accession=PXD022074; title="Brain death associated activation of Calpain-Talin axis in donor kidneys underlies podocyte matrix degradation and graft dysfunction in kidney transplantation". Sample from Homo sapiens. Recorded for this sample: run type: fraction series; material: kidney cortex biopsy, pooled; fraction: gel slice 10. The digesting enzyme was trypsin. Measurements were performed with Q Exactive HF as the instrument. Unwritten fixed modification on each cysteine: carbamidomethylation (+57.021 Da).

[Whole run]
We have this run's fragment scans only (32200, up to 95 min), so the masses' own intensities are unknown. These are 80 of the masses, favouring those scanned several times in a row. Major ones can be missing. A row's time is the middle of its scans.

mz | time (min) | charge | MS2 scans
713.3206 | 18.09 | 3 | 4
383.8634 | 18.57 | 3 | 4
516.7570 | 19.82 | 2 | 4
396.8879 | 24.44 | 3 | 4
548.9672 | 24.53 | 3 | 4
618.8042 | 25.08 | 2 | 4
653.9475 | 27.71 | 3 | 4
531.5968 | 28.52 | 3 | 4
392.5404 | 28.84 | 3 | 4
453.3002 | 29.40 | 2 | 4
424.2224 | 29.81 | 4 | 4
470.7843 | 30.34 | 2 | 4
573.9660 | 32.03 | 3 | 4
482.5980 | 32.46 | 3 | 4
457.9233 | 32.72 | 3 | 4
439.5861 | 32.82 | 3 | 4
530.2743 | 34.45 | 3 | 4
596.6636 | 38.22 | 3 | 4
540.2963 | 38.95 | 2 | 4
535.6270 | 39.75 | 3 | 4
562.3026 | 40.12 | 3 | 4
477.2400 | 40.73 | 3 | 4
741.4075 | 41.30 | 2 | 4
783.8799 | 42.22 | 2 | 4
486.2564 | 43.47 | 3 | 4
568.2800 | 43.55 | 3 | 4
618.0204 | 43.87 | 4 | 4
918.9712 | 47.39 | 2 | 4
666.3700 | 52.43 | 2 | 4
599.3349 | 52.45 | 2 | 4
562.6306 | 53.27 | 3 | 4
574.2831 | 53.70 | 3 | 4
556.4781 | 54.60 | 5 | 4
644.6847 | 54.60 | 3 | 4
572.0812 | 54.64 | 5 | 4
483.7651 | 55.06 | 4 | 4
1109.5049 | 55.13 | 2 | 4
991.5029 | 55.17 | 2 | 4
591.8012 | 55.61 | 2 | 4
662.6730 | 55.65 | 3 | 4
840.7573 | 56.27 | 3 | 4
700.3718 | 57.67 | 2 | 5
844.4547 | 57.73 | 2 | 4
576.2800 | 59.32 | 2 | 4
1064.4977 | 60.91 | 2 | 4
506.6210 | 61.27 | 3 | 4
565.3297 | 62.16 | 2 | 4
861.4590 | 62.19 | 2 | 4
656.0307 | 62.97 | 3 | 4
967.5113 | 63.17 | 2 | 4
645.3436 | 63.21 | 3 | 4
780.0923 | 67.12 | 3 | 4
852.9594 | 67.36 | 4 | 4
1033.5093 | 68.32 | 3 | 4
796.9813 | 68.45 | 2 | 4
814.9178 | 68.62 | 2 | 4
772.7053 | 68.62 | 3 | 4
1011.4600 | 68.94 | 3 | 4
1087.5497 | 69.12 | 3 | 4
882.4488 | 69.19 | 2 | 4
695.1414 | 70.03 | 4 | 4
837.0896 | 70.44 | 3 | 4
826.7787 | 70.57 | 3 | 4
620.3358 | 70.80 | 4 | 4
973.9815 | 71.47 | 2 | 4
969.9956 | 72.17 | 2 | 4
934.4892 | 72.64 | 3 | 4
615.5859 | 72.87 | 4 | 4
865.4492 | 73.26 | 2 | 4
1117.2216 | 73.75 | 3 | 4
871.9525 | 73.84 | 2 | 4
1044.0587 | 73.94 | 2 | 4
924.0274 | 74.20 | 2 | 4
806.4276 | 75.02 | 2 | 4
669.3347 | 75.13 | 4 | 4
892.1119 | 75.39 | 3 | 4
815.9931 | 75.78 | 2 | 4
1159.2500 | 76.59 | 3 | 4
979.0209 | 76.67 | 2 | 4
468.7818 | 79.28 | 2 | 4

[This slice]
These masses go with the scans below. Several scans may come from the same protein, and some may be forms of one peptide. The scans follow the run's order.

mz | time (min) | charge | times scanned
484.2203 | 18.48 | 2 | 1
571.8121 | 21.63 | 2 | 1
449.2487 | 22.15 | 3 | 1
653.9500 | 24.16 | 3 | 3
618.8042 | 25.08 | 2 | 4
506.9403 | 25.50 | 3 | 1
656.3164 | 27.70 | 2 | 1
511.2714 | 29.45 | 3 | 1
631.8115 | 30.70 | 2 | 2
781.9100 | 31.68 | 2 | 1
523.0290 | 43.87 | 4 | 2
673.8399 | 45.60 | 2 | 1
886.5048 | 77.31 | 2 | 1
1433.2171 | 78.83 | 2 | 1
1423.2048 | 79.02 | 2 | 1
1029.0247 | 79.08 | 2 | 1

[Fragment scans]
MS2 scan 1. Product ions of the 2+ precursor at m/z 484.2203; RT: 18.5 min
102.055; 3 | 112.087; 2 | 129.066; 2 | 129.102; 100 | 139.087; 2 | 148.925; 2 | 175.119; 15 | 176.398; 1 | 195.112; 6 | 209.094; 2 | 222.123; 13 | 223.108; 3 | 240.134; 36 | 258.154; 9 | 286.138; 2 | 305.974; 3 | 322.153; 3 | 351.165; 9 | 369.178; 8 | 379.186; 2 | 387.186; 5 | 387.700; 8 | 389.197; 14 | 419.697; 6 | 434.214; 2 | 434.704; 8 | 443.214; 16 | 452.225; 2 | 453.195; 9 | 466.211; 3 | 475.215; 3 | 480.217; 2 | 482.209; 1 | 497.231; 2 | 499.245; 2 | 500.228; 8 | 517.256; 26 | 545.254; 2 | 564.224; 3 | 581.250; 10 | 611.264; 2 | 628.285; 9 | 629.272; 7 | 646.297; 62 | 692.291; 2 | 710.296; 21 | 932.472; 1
Fragment assignments: y1 +R = 175.12; y2 +M(+15.99) = 322.15; y3 +M = 453.20; y4 +Q = 581.25; y5 +E = 710.30; y6^2 +K = 419.70; b3 +EKE = 387.19; b5 +QM = 646.30; y2-CH4SO = 258.15; y3-CH4SO = 389.20; y4-CH4SO = 517.26; y4-NH3 = 564.22; y5-H2O = 692.29; y6-CH4SO^2 = 387.70; b2-H2O = 240.13; b3-H2O = 369.18; b4-H2O = 497.23; b5-H2O = 628.29; a1 = 102.06; precursor-H2O^2 = 475.22; R-NH3 immonium = 112.09
Peptide: EKEQMM(+15.99)R, strong, 95%
From: Ezrin (EZR, P15311)

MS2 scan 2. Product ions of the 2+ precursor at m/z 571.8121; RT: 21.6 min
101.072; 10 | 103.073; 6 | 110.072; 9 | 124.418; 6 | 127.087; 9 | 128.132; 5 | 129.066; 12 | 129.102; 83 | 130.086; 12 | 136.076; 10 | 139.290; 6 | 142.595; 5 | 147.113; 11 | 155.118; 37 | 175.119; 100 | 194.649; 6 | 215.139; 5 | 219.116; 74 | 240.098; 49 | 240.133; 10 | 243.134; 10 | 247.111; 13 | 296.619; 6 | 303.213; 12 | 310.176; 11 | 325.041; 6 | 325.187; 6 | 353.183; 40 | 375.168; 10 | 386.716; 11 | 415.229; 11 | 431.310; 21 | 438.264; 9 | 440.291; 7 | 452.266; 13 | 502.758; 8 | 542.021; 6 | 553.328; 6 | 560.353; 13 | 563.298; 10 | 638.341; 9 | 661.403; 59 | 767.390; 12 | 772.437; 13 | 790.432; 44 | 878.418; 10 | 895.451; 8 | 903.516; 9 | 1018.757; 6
Fragment assignments: y1 +R = 175.12; y2 +K = 303.21; y3 +K = 431.31; y4 +E = 560.35; y5 +T = 661.40; y6 +E = 790.43; y7 +L = 903.52; y7^2 = 452.27; b2 +(-17.03)-QQ = 240.10; b3 +L = 353.18; y6-H2O = 772.44; y6-H2O^2 = 386.72; a3 = 325.19; precursor-NH3^2 = 563.30; int LE-CO = 215.14; int LE = 243.13; Q immonium = 101.07
Peptide: (-17.03)-QQLETEKKR, very strong, 99%
From: Ezrin (EZR, P15311)

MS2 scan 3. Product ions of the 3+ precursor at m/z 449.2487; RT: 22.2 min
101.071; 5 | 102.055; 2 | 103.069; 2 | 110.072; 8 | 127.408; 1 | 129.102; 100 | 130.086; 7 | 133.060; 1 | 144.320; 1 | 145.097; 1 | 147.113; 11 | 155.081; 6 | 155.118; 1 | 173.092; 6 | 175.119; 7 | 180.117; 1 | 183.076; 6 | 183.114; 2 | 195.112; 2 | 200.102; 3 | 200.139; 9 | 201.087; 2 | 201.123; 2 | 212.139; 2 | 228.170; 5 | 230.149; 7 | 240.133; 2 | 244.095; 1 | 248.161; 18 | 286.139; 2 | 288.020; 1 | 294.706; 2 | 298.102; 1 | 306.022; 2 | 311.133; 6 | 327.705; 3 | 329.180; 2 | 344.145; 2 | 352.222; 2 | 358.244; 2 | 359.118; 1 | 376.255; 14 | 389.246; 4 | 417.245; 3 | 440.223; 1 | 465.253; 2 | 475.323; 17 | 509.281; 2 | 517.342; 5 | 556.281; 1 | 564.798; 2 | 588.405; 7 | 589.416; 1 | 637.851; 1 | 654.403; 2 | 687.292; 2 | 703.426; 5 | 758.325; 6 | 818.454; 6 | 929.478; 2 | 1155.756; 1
Fragment assignments: y1 +K = 147.11; y2 +T = 248.16; y3 +K = 376.26; y4 +V = 475.32; y5 +L = 588.41; y5^2 = 294.71; y6 +D = 703.43; y6^2 = 352.22; y7 +D = 818.45; y9^2 +AQ = 509.28; y11^2 +KE = 637.85; b2 +AK = 200.14; b3 +E = 329.18; b7 = 758.33; y1-H2O = 129.10; y1-NH3 = 130.09; y2-H2O = 230.15; y3-H2O = 358.24; y3-NH3^2 = 180.12; y8-NH3 = 929.48; y8-NH3^2 = 465.25; y10-H2O^2 = 564.80; b2-NH3 = 183.11; int DDL = 344.15; int QDD = 359.12; Q immonium = 101.07; E immonium = 102.06
Peptide: AKEAQDDLVKTK, very strong, 99%
From: Ezrin (EZR, P15311)

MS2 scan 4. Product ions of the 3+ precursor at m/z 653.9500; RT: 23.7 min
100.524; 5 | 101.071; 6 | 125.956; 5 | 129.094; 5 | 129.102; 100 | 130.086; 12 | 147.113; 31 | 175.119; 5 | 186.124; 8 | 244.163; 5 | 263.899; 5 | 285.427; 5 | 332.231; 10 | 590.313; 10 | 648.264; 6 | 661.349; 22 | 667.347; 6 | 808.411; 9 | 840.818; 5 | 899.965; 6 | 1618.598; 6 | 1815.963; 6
Fragment assignments: none made
Peptide: no peptide assigned

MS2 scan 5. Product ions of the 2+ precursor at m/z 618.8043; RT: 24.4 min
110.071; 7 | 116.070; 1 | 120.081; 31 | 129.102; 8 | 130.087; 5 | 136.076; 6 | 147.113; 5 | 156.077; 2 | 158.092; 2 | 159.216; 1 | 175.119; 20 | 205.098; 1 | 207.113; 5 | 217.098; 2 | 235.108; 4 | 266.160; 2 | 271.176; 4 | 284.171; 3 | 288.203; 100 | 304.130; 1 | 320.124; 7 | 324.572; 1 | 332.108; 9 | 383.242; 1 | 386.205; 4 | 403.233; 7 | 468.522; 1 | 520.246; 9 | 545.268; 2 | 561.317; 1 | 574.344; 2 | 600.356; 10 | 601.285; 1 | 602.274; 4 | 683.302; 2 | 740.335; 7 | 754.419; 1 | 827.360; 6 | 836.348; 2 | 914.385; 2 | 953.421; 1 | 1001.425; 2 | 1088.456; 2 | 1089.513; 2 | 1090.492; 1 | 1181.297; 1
Fragment assignments: y1 +K = 147.11; y2 +H = 284.17; y3 +V = 383.24; y6 +NKE = 754.42; y9^2 +GDY = 545.27; b2 +FG = 205.10; b3 +D = 320.12; b9 = 1090.49; y1-H2O = 129.10; y1-NH3 = 130.09; y2-H2O = 266.16; b7-H2O = 836.35; H immonium = 110.07; F immonium = 120.08; Y immonium = 136.08
Peptide: FGDYNKEVHK, very strong, 99%
From: Ezrin (EZR, P15311)

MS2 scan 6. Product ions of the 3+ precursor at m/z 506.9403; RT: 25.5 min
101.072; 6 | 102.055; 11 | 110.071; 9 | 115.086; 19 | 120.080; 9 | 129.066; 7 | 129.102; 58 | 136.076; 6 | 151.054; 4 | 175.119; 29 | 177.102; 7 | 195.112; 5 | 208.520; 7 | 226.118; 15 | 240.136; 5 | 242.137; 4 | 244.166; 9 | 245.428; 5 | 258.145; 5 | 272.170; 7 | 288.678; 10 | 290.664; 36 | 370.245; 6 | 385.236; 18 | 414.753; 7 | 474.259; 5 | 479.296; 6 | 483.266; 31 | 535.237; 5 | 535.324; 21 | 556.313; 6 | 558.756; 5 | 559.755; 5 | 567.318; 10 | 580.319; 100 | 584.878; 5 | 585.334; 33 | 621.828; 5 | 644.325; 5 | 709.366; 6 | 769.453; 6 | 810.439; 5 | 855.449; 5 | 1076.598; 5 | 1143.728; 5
Fragment assignments: y1 +R = 175.12; y2 +P = 272.17; y4 +PN = 483.27; y4^2 = 242.14; y5 +P = 580.32; y5^2 = 290.66; y6 +E = 709.37; b3 +KLQ = 370.25; b6 +GGT = 585.33; b8 +PQ = 810.44; b6-H2O = 567.32; int PP = 195.11; int PQ = 226.12; Q immonium = 101.07; E immonium = 102.06
Peptide: KLQGGTPQEPPNPR, very strong, 99%
From: Kinesin light chain 2 (KLC2, Q9H0B6)

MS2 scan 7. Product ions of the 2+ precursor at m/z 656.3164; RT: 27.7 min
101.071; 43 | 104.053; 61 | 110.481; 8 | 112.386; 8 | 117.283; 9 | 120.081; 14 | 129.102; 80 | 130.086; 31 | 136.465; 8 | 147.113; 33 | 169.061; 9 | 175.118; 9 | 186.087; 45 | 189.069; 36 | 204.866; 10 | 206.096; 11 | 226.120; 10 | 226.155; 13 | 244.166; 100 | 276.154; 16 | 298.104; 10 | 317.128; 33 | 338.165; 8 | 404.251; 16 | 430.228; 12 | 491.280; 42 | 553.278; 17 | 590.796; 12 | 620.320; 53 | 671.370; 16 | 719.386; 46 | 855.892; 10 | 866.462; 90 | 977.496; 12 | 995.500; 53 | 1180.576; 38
Fragment assignments: y1 +K = 147.11; y2 +E = 276.15; y3 +K = 404.25; y4 +S = 491.28; y5 +E = 620.32; y6 +V = 719.39; y7 +F = 866.46; y8 +E = 995.50; y10 +GQ = 1180.58; y10^2 = 590.80; b2 +MG = 189.07; b3 +Q = 317.13; y1-H2O = 129.10; y1-NH3 = 130.09; y8-H2O = 977.50; y9-H2O^2 = 553.28; int GQ = 186.09; Q immonium = 101.07; M immonium = 104.05; F immonium = 120.08
Peptide: MGQEFVESKEK, very strong, 99%
From: Actin-binding protein WASF2 (WASF2, Q9Y6W5)

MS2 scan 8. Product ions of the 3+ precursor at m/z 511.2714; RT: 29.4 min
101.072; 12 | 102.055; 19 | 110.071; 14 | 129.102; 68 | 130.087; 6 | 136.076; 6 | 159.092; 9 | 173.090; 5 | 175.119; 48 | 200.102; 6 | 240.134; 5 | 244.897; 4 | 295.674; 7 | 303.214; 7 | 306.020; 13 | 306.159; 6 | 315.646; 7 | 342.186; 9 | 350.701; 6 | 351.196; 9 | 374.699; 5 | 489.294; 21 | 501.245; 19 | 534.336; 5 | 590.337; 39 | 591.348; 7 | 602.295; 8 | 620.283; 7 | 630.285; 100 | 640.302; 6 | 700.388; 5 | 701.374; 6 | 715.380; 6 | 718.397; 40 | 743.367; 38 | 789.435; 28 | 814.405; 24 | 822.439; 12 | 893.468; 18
Fragment assignments: y1 +R = 175.12; y2 +K = 303.21; y3 +W = 489.29; y4 +T = 590.34; y4^2 = 295.67; y5 +Q = 718.40; y6 +A = 789.44; b4 = 501.25; b5 +E = 630.29; b5^2 = 315.65; b6 +L = 743.37; b7 +A = 814.41; y5-H2O = 700.39; y5-NH3 = 701.37; y5-H2O^2 = 350.70; int AQ = 200.10; Q immonium = 101.07; E immonium = 102.06; W immonium = 159.09
Peptide: TRNEELAQTWKR, very strong, 99%
From: Nuclear protein localization protein 4 homolog (NPLOC4, Q8TAT6)

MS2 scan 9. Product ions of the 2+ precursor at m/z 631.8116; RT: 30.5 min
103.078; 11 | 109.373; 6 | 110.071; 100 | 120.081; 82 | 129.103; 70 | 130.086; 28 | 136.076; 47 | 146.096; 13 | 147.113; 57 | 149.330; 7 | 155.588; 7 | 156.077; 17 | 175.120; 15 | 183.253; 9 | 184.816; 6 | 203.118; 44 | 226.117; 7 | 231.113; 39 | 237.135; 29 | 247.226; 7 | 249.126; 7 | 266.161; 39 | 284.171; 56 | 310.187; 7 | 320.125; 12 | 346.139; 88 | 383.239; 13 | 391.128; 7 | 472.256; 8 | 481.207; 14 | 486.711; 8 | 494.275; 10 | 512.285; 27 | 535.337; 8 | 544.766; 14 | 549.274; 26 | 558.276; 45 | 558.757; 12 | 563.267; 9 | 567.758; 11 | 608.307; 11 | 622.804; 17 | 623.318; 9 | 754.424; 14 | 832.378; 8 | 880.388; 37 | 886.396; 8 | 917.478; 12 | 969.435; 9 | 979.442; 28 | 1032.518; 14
Relative to scan 5, this peptide measures about 26.01 Da heavier. Recurring here: that scan's y1, y2, y3 and y6. Moved by the same mass: that scan's b2 to 231.11, b3 to 346.14.
Fragment assignments: y1 +K = 147.11; y2 +H = 284.17; y3 +V = 383.24; y4 +E = 512.29; y6 +NK = 754.42; y7 +Y = 917.48; y8 +D = 1032.52; b2 +(+26.02)-FG = 231.11; b3 +D = 346.14; b7 = 880.39; b8 +V = 979.44; b9^2 +H = 558.76; y1-H2O = 129.10; y1-NH3 = 130.09; y2-H2O = 266.16; y4-H2O = 494.28; a1 = 146.10; a2 = 203.12; precursor-H2O^2 = 622.80; int VH = 237.14; H immonium = 110.07; F immonium = 120.08; Y immonium = 136.08
Peptide: (+26.02)-FGDYNKEVHK, moderate, 65%
From: Ezrin (EZR, P15311), if the peptide is right

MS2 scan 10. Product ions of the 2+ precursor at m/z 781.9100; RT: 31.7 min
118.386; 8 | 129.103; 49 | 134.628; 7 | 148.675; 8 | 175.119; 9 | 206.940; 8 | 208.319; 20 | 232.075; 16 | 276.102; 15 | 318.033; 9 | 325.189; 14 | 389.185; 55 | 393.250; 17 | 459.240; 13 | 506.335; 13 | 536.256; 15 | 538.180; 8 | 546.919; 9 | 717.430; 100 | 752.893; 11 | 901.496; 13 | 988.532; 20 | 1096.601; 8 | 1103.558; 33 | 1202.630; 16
Fragment assignments: y1 +R = 175.12; y8 = 901.50; y9 +S = 988.53; y10 +D = 1103.56; y11 +V = 1202.63; b2 +AC = 232.08; b4 +KV = 459.24
Peptide: ACKVDSPTVNTTLR via the M+1 peak, strong, 90%
From: Kinesin light chain 2 (KLC2, Q9H0B6)

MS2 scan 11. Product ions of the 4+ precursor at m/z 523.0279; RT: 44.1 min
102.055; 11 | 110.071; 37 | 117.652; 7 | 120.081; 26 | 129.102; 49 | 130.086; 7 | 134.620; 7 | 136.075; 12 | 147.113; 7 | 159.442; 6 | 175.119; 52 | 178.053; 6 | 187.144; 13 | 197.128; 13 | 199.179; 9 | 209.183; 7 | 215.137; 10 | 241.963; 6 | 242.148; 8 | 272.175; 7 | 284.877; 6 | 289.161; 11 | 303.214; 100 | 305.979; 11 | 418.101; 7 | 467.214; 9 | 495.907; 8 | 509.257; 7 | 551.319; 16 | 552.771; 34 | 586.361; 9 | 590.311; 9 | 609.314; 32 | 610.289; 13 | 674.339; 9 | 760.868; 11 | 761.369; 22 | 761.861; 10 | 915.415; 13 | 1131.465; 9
Fragment assignments: y1 +R = 175.12; y2 +K = 303.21; y8^2 = 509.26; y9^2 +S = 552.77; y10^2 +L = 609.31; y13^2 +SSE = 760.87; b2 +QL = 242.15; E immonium = 102.06
Peptide: QLLTLSSELSQARDEN(+0.98)KR, strong, 90%
From: Ezrin (EZR, P15311)

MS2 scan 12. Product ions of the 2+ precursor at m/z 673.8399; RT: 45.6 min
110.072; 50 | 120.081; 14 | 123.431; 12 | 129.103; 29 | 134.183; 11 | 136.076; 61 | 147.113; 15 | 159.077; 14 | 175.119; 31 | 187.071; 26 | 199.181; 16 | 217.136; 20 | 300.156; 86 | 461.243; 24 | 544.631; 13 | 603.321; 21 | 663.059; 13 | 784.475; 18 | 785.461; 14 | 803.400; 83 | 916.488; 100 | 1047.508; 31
Fragment assignments: y1 +R = 175.12; y5 = 603.32; y7 +EA = 803.40; y8 +L = 916.49; b2 +GE = 187.07; b3 +L = 300.16; a2 = 159.08
Peptide: GELMLEANSINR, very strong, 99%
From: Kinesin-like protein KIF12 (KIF12, Q96FN5)

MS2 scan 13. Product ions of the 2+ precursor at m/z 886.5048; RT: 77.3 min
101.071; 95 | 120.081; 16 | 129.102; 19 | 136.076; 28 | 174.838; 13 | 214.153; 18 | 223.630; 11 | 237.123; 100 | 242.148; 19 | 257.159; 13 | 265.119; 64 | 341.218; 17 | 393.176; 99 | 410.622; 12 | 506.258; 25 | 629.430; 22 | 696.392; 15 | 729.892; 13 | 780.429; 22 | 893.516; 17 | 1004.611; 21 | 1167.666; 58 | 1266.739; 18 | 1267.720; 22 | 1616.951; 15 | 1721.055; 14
Fragment assignments: y5 = 629.43; y8 +FLD = 1004.61; y9 +Y = 1167.67; y10 +V = 1266.74; b2 +TY = 265.12; b3 +Q = 393.18; b4 +L = 506.26; y1-H2O = 129.10; y2-H2O = 257.16; a2 = 237.12; int QL-CO = 214.15; int QL = 242.15; int QLV = 341.22; Q immonium = 101.07; F immonium = 120.08; Y immonium = 136.08
Peptide: TYQLVYFLDKILQK, strong, 90%
From: Aminopeptidase B (RNPEP, Q9H4A4)

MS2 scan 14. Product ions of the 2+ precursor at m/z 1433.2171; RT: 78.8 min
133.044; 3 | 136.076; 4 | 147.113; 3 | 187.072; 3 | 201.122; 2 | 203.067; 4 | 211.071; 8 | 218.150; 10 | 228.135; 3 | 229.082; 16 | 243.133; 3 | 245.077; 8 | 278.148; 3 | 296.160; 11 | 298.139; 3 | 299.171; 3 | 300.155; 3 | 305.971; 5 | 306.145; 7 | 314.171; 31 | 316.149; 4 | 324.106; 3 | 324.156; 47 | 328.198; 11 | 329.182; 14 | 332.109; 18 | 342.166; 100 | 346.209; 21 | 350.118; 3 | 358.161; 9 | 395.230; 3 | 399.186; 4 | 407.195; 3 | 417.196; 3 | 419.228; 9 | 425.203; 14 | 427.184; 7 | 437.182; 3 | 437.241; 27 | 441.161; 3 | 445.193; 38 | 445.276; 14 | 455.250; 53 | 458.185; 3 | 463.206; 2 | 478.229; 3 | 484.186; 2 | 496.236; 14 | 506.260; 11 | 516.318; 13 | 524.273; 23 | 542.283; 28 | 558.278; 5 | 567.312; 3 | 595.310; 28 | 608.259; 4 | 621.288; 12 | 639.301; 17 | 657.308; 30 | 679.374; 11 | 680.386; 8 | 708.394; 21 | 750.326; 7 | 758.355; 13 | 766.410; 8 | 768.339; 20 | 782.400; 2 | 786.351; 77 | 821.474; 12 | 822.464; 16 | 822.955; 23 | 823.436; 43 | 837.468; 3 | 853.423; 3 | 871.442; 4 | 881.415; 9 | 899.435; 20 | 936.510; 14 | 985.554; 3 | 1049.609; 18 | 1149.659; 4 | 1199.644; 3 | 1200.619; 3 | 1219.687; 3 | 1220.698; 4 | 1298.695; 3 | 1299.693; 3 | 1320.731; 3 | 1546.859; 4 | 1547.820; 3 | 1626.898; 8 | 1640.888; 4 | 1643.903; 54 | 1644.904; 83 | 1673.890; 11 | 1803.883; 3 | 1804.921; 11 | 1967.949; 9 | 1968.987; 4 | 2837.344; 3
Fragment assignments: y1 +K = 147.11; y2 +A = 218.15; y3 +Q = 346.21; y4 +V = 445.28; y5 +A = 516.32; y6 +Y = 679.37; y7 +S = 766.41; y8 +G = 823.44; y9 +L = 936.51; y10 +L = 1049.61; y15 = 1546.86; y16 +P = 1643.90; y16^2 = 822.46; b2 +(+42.01)-EG = 229.08; b3 +I = 342.17; b4 +L = 455.25; b5 +S = 542.28; b6 +D = 657.31; b7 +E = 786.35; b8 +I = 899.44; y2-NH3 = 201.12; y3-H2O = 328.20; y3-NH3 = 329.18; b2-H2O = 211.07; b3-H2O = 324.16; b4-H2O = 437.24; b5-H2O = 524.27; b6-H2O = 639.30; b7-H2O = 768.34; b8-H2O = 881.42; a3 = 314.17; a7 = 758.36; a8 = 871.44; int SD = 203.07; int VQ = 228.14; int EI = 243.13; int DE = 245.08; int LSD-H2O = 298.14; int AVQ = 299.17; int LSD = 316.15; int SDE = 332.11; int DEI = 358.16; int PETA = 399.19; int PPET = 425.20; int IYC = 437.18; int LSDE = 445.19; int CPPE = 484.19; int PPETAV = 595.31; C(cam) immonium = 133.04; Y immonium = 136.08; y16 isotope = 1644.90
Peptide: (+42.01)-EGILSDEIYCPPETAVLLGSYAVQAK, strong, 90%
From: Ezrin (EZR, P15311)

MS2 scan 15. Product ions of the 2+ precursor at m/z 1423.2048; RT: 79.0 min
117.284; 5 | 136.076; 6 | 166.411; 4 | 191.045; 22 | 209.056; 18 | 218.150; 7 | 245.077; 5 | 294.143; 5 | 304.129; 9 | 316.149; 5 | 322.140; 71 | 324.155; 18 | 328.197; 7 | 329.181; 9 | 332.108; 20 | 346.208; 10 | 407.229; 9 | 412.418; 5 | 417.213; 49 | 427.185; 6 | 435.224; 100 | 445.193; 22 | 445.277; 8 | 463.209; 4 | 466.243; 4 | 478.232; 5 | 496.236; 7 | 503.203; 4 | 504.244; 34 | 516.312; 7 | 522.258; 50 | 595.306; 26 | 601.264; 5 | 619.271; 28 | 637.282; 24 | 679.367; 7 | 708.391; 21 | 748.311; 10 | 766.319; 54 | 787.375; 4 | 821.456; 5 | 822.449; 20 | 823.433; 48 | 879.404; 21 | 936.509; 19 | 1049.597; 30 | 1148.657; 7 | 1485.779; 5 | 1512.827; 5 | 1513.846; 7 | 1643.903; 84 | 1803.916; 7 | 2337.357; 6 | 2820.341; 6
Compared with scan 14, the neutral mass is about 20.02 Da lighter. Shared peaks include that scan's y4, y5, y6, y8, y9, y10, y16 and y16^2. Shifted by that mass: that scan's b2 to 209.06, b3 to 322.14, b4 to 435.22, b5 to 522.26, b6 to 637.28.
Fragment assignments: y2 +AK = 218.15; y3 +Q = 346.21; y4 +V = 445.28; y5 +A = 516.31; y6 +Y = 679.37; y8 +GS = 823.43; y9 +L = 936.51; y10 +L = 1049.60; y11 +V = 1148.66; y16 = 1643.90; y16^2 = 822.45; y17 +C = 1803.92; b2 +E(+21.98)G = 209.06; b3 +I = 322.14; b4 +L = 435.22; b5 +S = 522.26; b6 +D = 637.28; b7 +E = 766.32; b8 +I = 879.40; y3-H2O = 328.20; y3-NH3 = 329.18; b2-H2O = 191.05; b3-H2O = 304.13; b4-H2O = 417.21; b5-H2O = 504.24; b6-H2O = 619.27; b7-H2O = 748.31; a3 = 294.14; a4 = 407.23; int DE = 245.08; int LSD = 316.15; int PPE = 324.16; int SDE = 332.11; int LSDE = 445.19; int PPETA = 496.24; int PPETAV = 595.31; Y immonium = 136.08
Peptide: EGILSDEIYCPPETAVLLGSYAVQAK + a sodium ion in place of a proton (+21.982 Da) (site open), strong, 90%
From: Ezrin (EZR, P15311)

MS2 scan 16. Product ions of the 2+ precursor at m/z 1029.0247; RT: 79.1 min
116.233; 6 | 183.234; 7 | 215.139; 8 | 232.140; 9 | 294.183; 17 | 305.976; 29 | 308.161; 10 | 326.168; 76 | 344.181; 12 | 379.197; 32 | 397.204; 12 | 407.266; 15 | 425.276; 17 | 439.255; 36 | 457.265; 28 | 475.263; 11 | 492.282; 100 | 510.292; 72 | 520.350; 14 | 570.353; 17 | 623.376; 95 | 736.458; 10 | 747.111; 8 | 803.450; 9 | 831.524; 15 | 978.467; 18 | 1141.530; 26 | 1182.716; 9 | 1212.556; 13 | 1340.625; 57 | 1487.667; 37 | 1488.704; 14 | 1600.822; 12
Fragment assignments: y2 +GR = 232.14; y5 +AAT = 475.26; y9 = 978.47; y10 +Y = 1141.53; y11 +A = 1212.56; y13 +GA = 1340.63; b3 +(+42.01)-IST = 344.18; b4 +I = 457.27; b5 +L = 570.35; b3-H2O = 326.17; b4-H2O = 439.26; a2 = 215.14
Peptide: (+42.01)-ISTILFGAAYTCLEAATGR, strong, 90%
From: Aminopeptidase B (RNPEP, Q9H4A4)

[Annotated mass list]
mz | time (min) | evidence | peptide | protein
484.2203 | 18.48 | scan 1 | EKEQMM(+15.99)R | EZR
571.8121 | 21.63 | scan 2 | (-17.03)-QQLETEKKR | EZR
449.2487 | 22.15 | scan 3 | AKEAQDDLVKTK | EZR
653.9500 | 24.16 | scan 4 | not assigned | -
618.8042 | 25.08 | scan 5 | FGDYNKEVHK | EZR
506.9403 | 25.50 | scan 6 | KLQGGTPQEPPNPR | KLC2
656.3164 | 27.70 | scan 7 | MGQEFVESKEK | WASF2
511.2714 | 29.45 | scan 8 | TRNEELAQTWKR | NPLOC4
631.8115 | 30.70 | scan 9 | (+26.02)-FGDYNKEVHK (uncertain) | EZR, if the peptide is right
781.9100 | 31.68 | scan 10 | ACKVDSPTVNTTLR via the M+1 peak | KLC2
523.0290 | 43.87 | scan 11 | QLLTLSSELSQARDEN(+0.98)KR | EZR
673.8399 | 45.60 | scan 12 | GELMLEANSINR | KIF12
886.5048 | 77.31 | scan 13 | TYQLVYFLDKILQK | RNPEP
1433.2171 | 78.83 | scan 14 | (+42.01)-EGILSDEIYCPPETAVLLGSYAVQAK | EZR
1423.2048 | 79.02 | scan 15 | EGILSDEIYCPPETAVLLGSYAVQAK and a sodium ion in place of a proton (+21.982 Da), position not fixed by the fragments | EZR
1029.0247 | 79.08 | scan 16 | (+42.01)-ISTILFGAAYTCLEAATGR | RNPEP

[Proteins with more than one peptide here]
- Scans 1, 2, 3, 5, 11, 14 and 15: 6 peptides of Ezrin (EZR, P15311). These scans cover residues 108-143, 321-329, 336-342, 449-460 and 530-547 of its 586 residues. Scan 9 may belong here too.
- Scans 6 and 10: 2 peptides of Kinesin light chain 2 (KLC2, Q9H0B6). These scans cover residues 440-453 and 563-576 of its 622 residues.
- Scans 13 and 16: 2 peptides of Aminopeptidase B (RNPEP, Q9H4A4). These scans cover residues 358-376 and 532-545 of its 650 residues.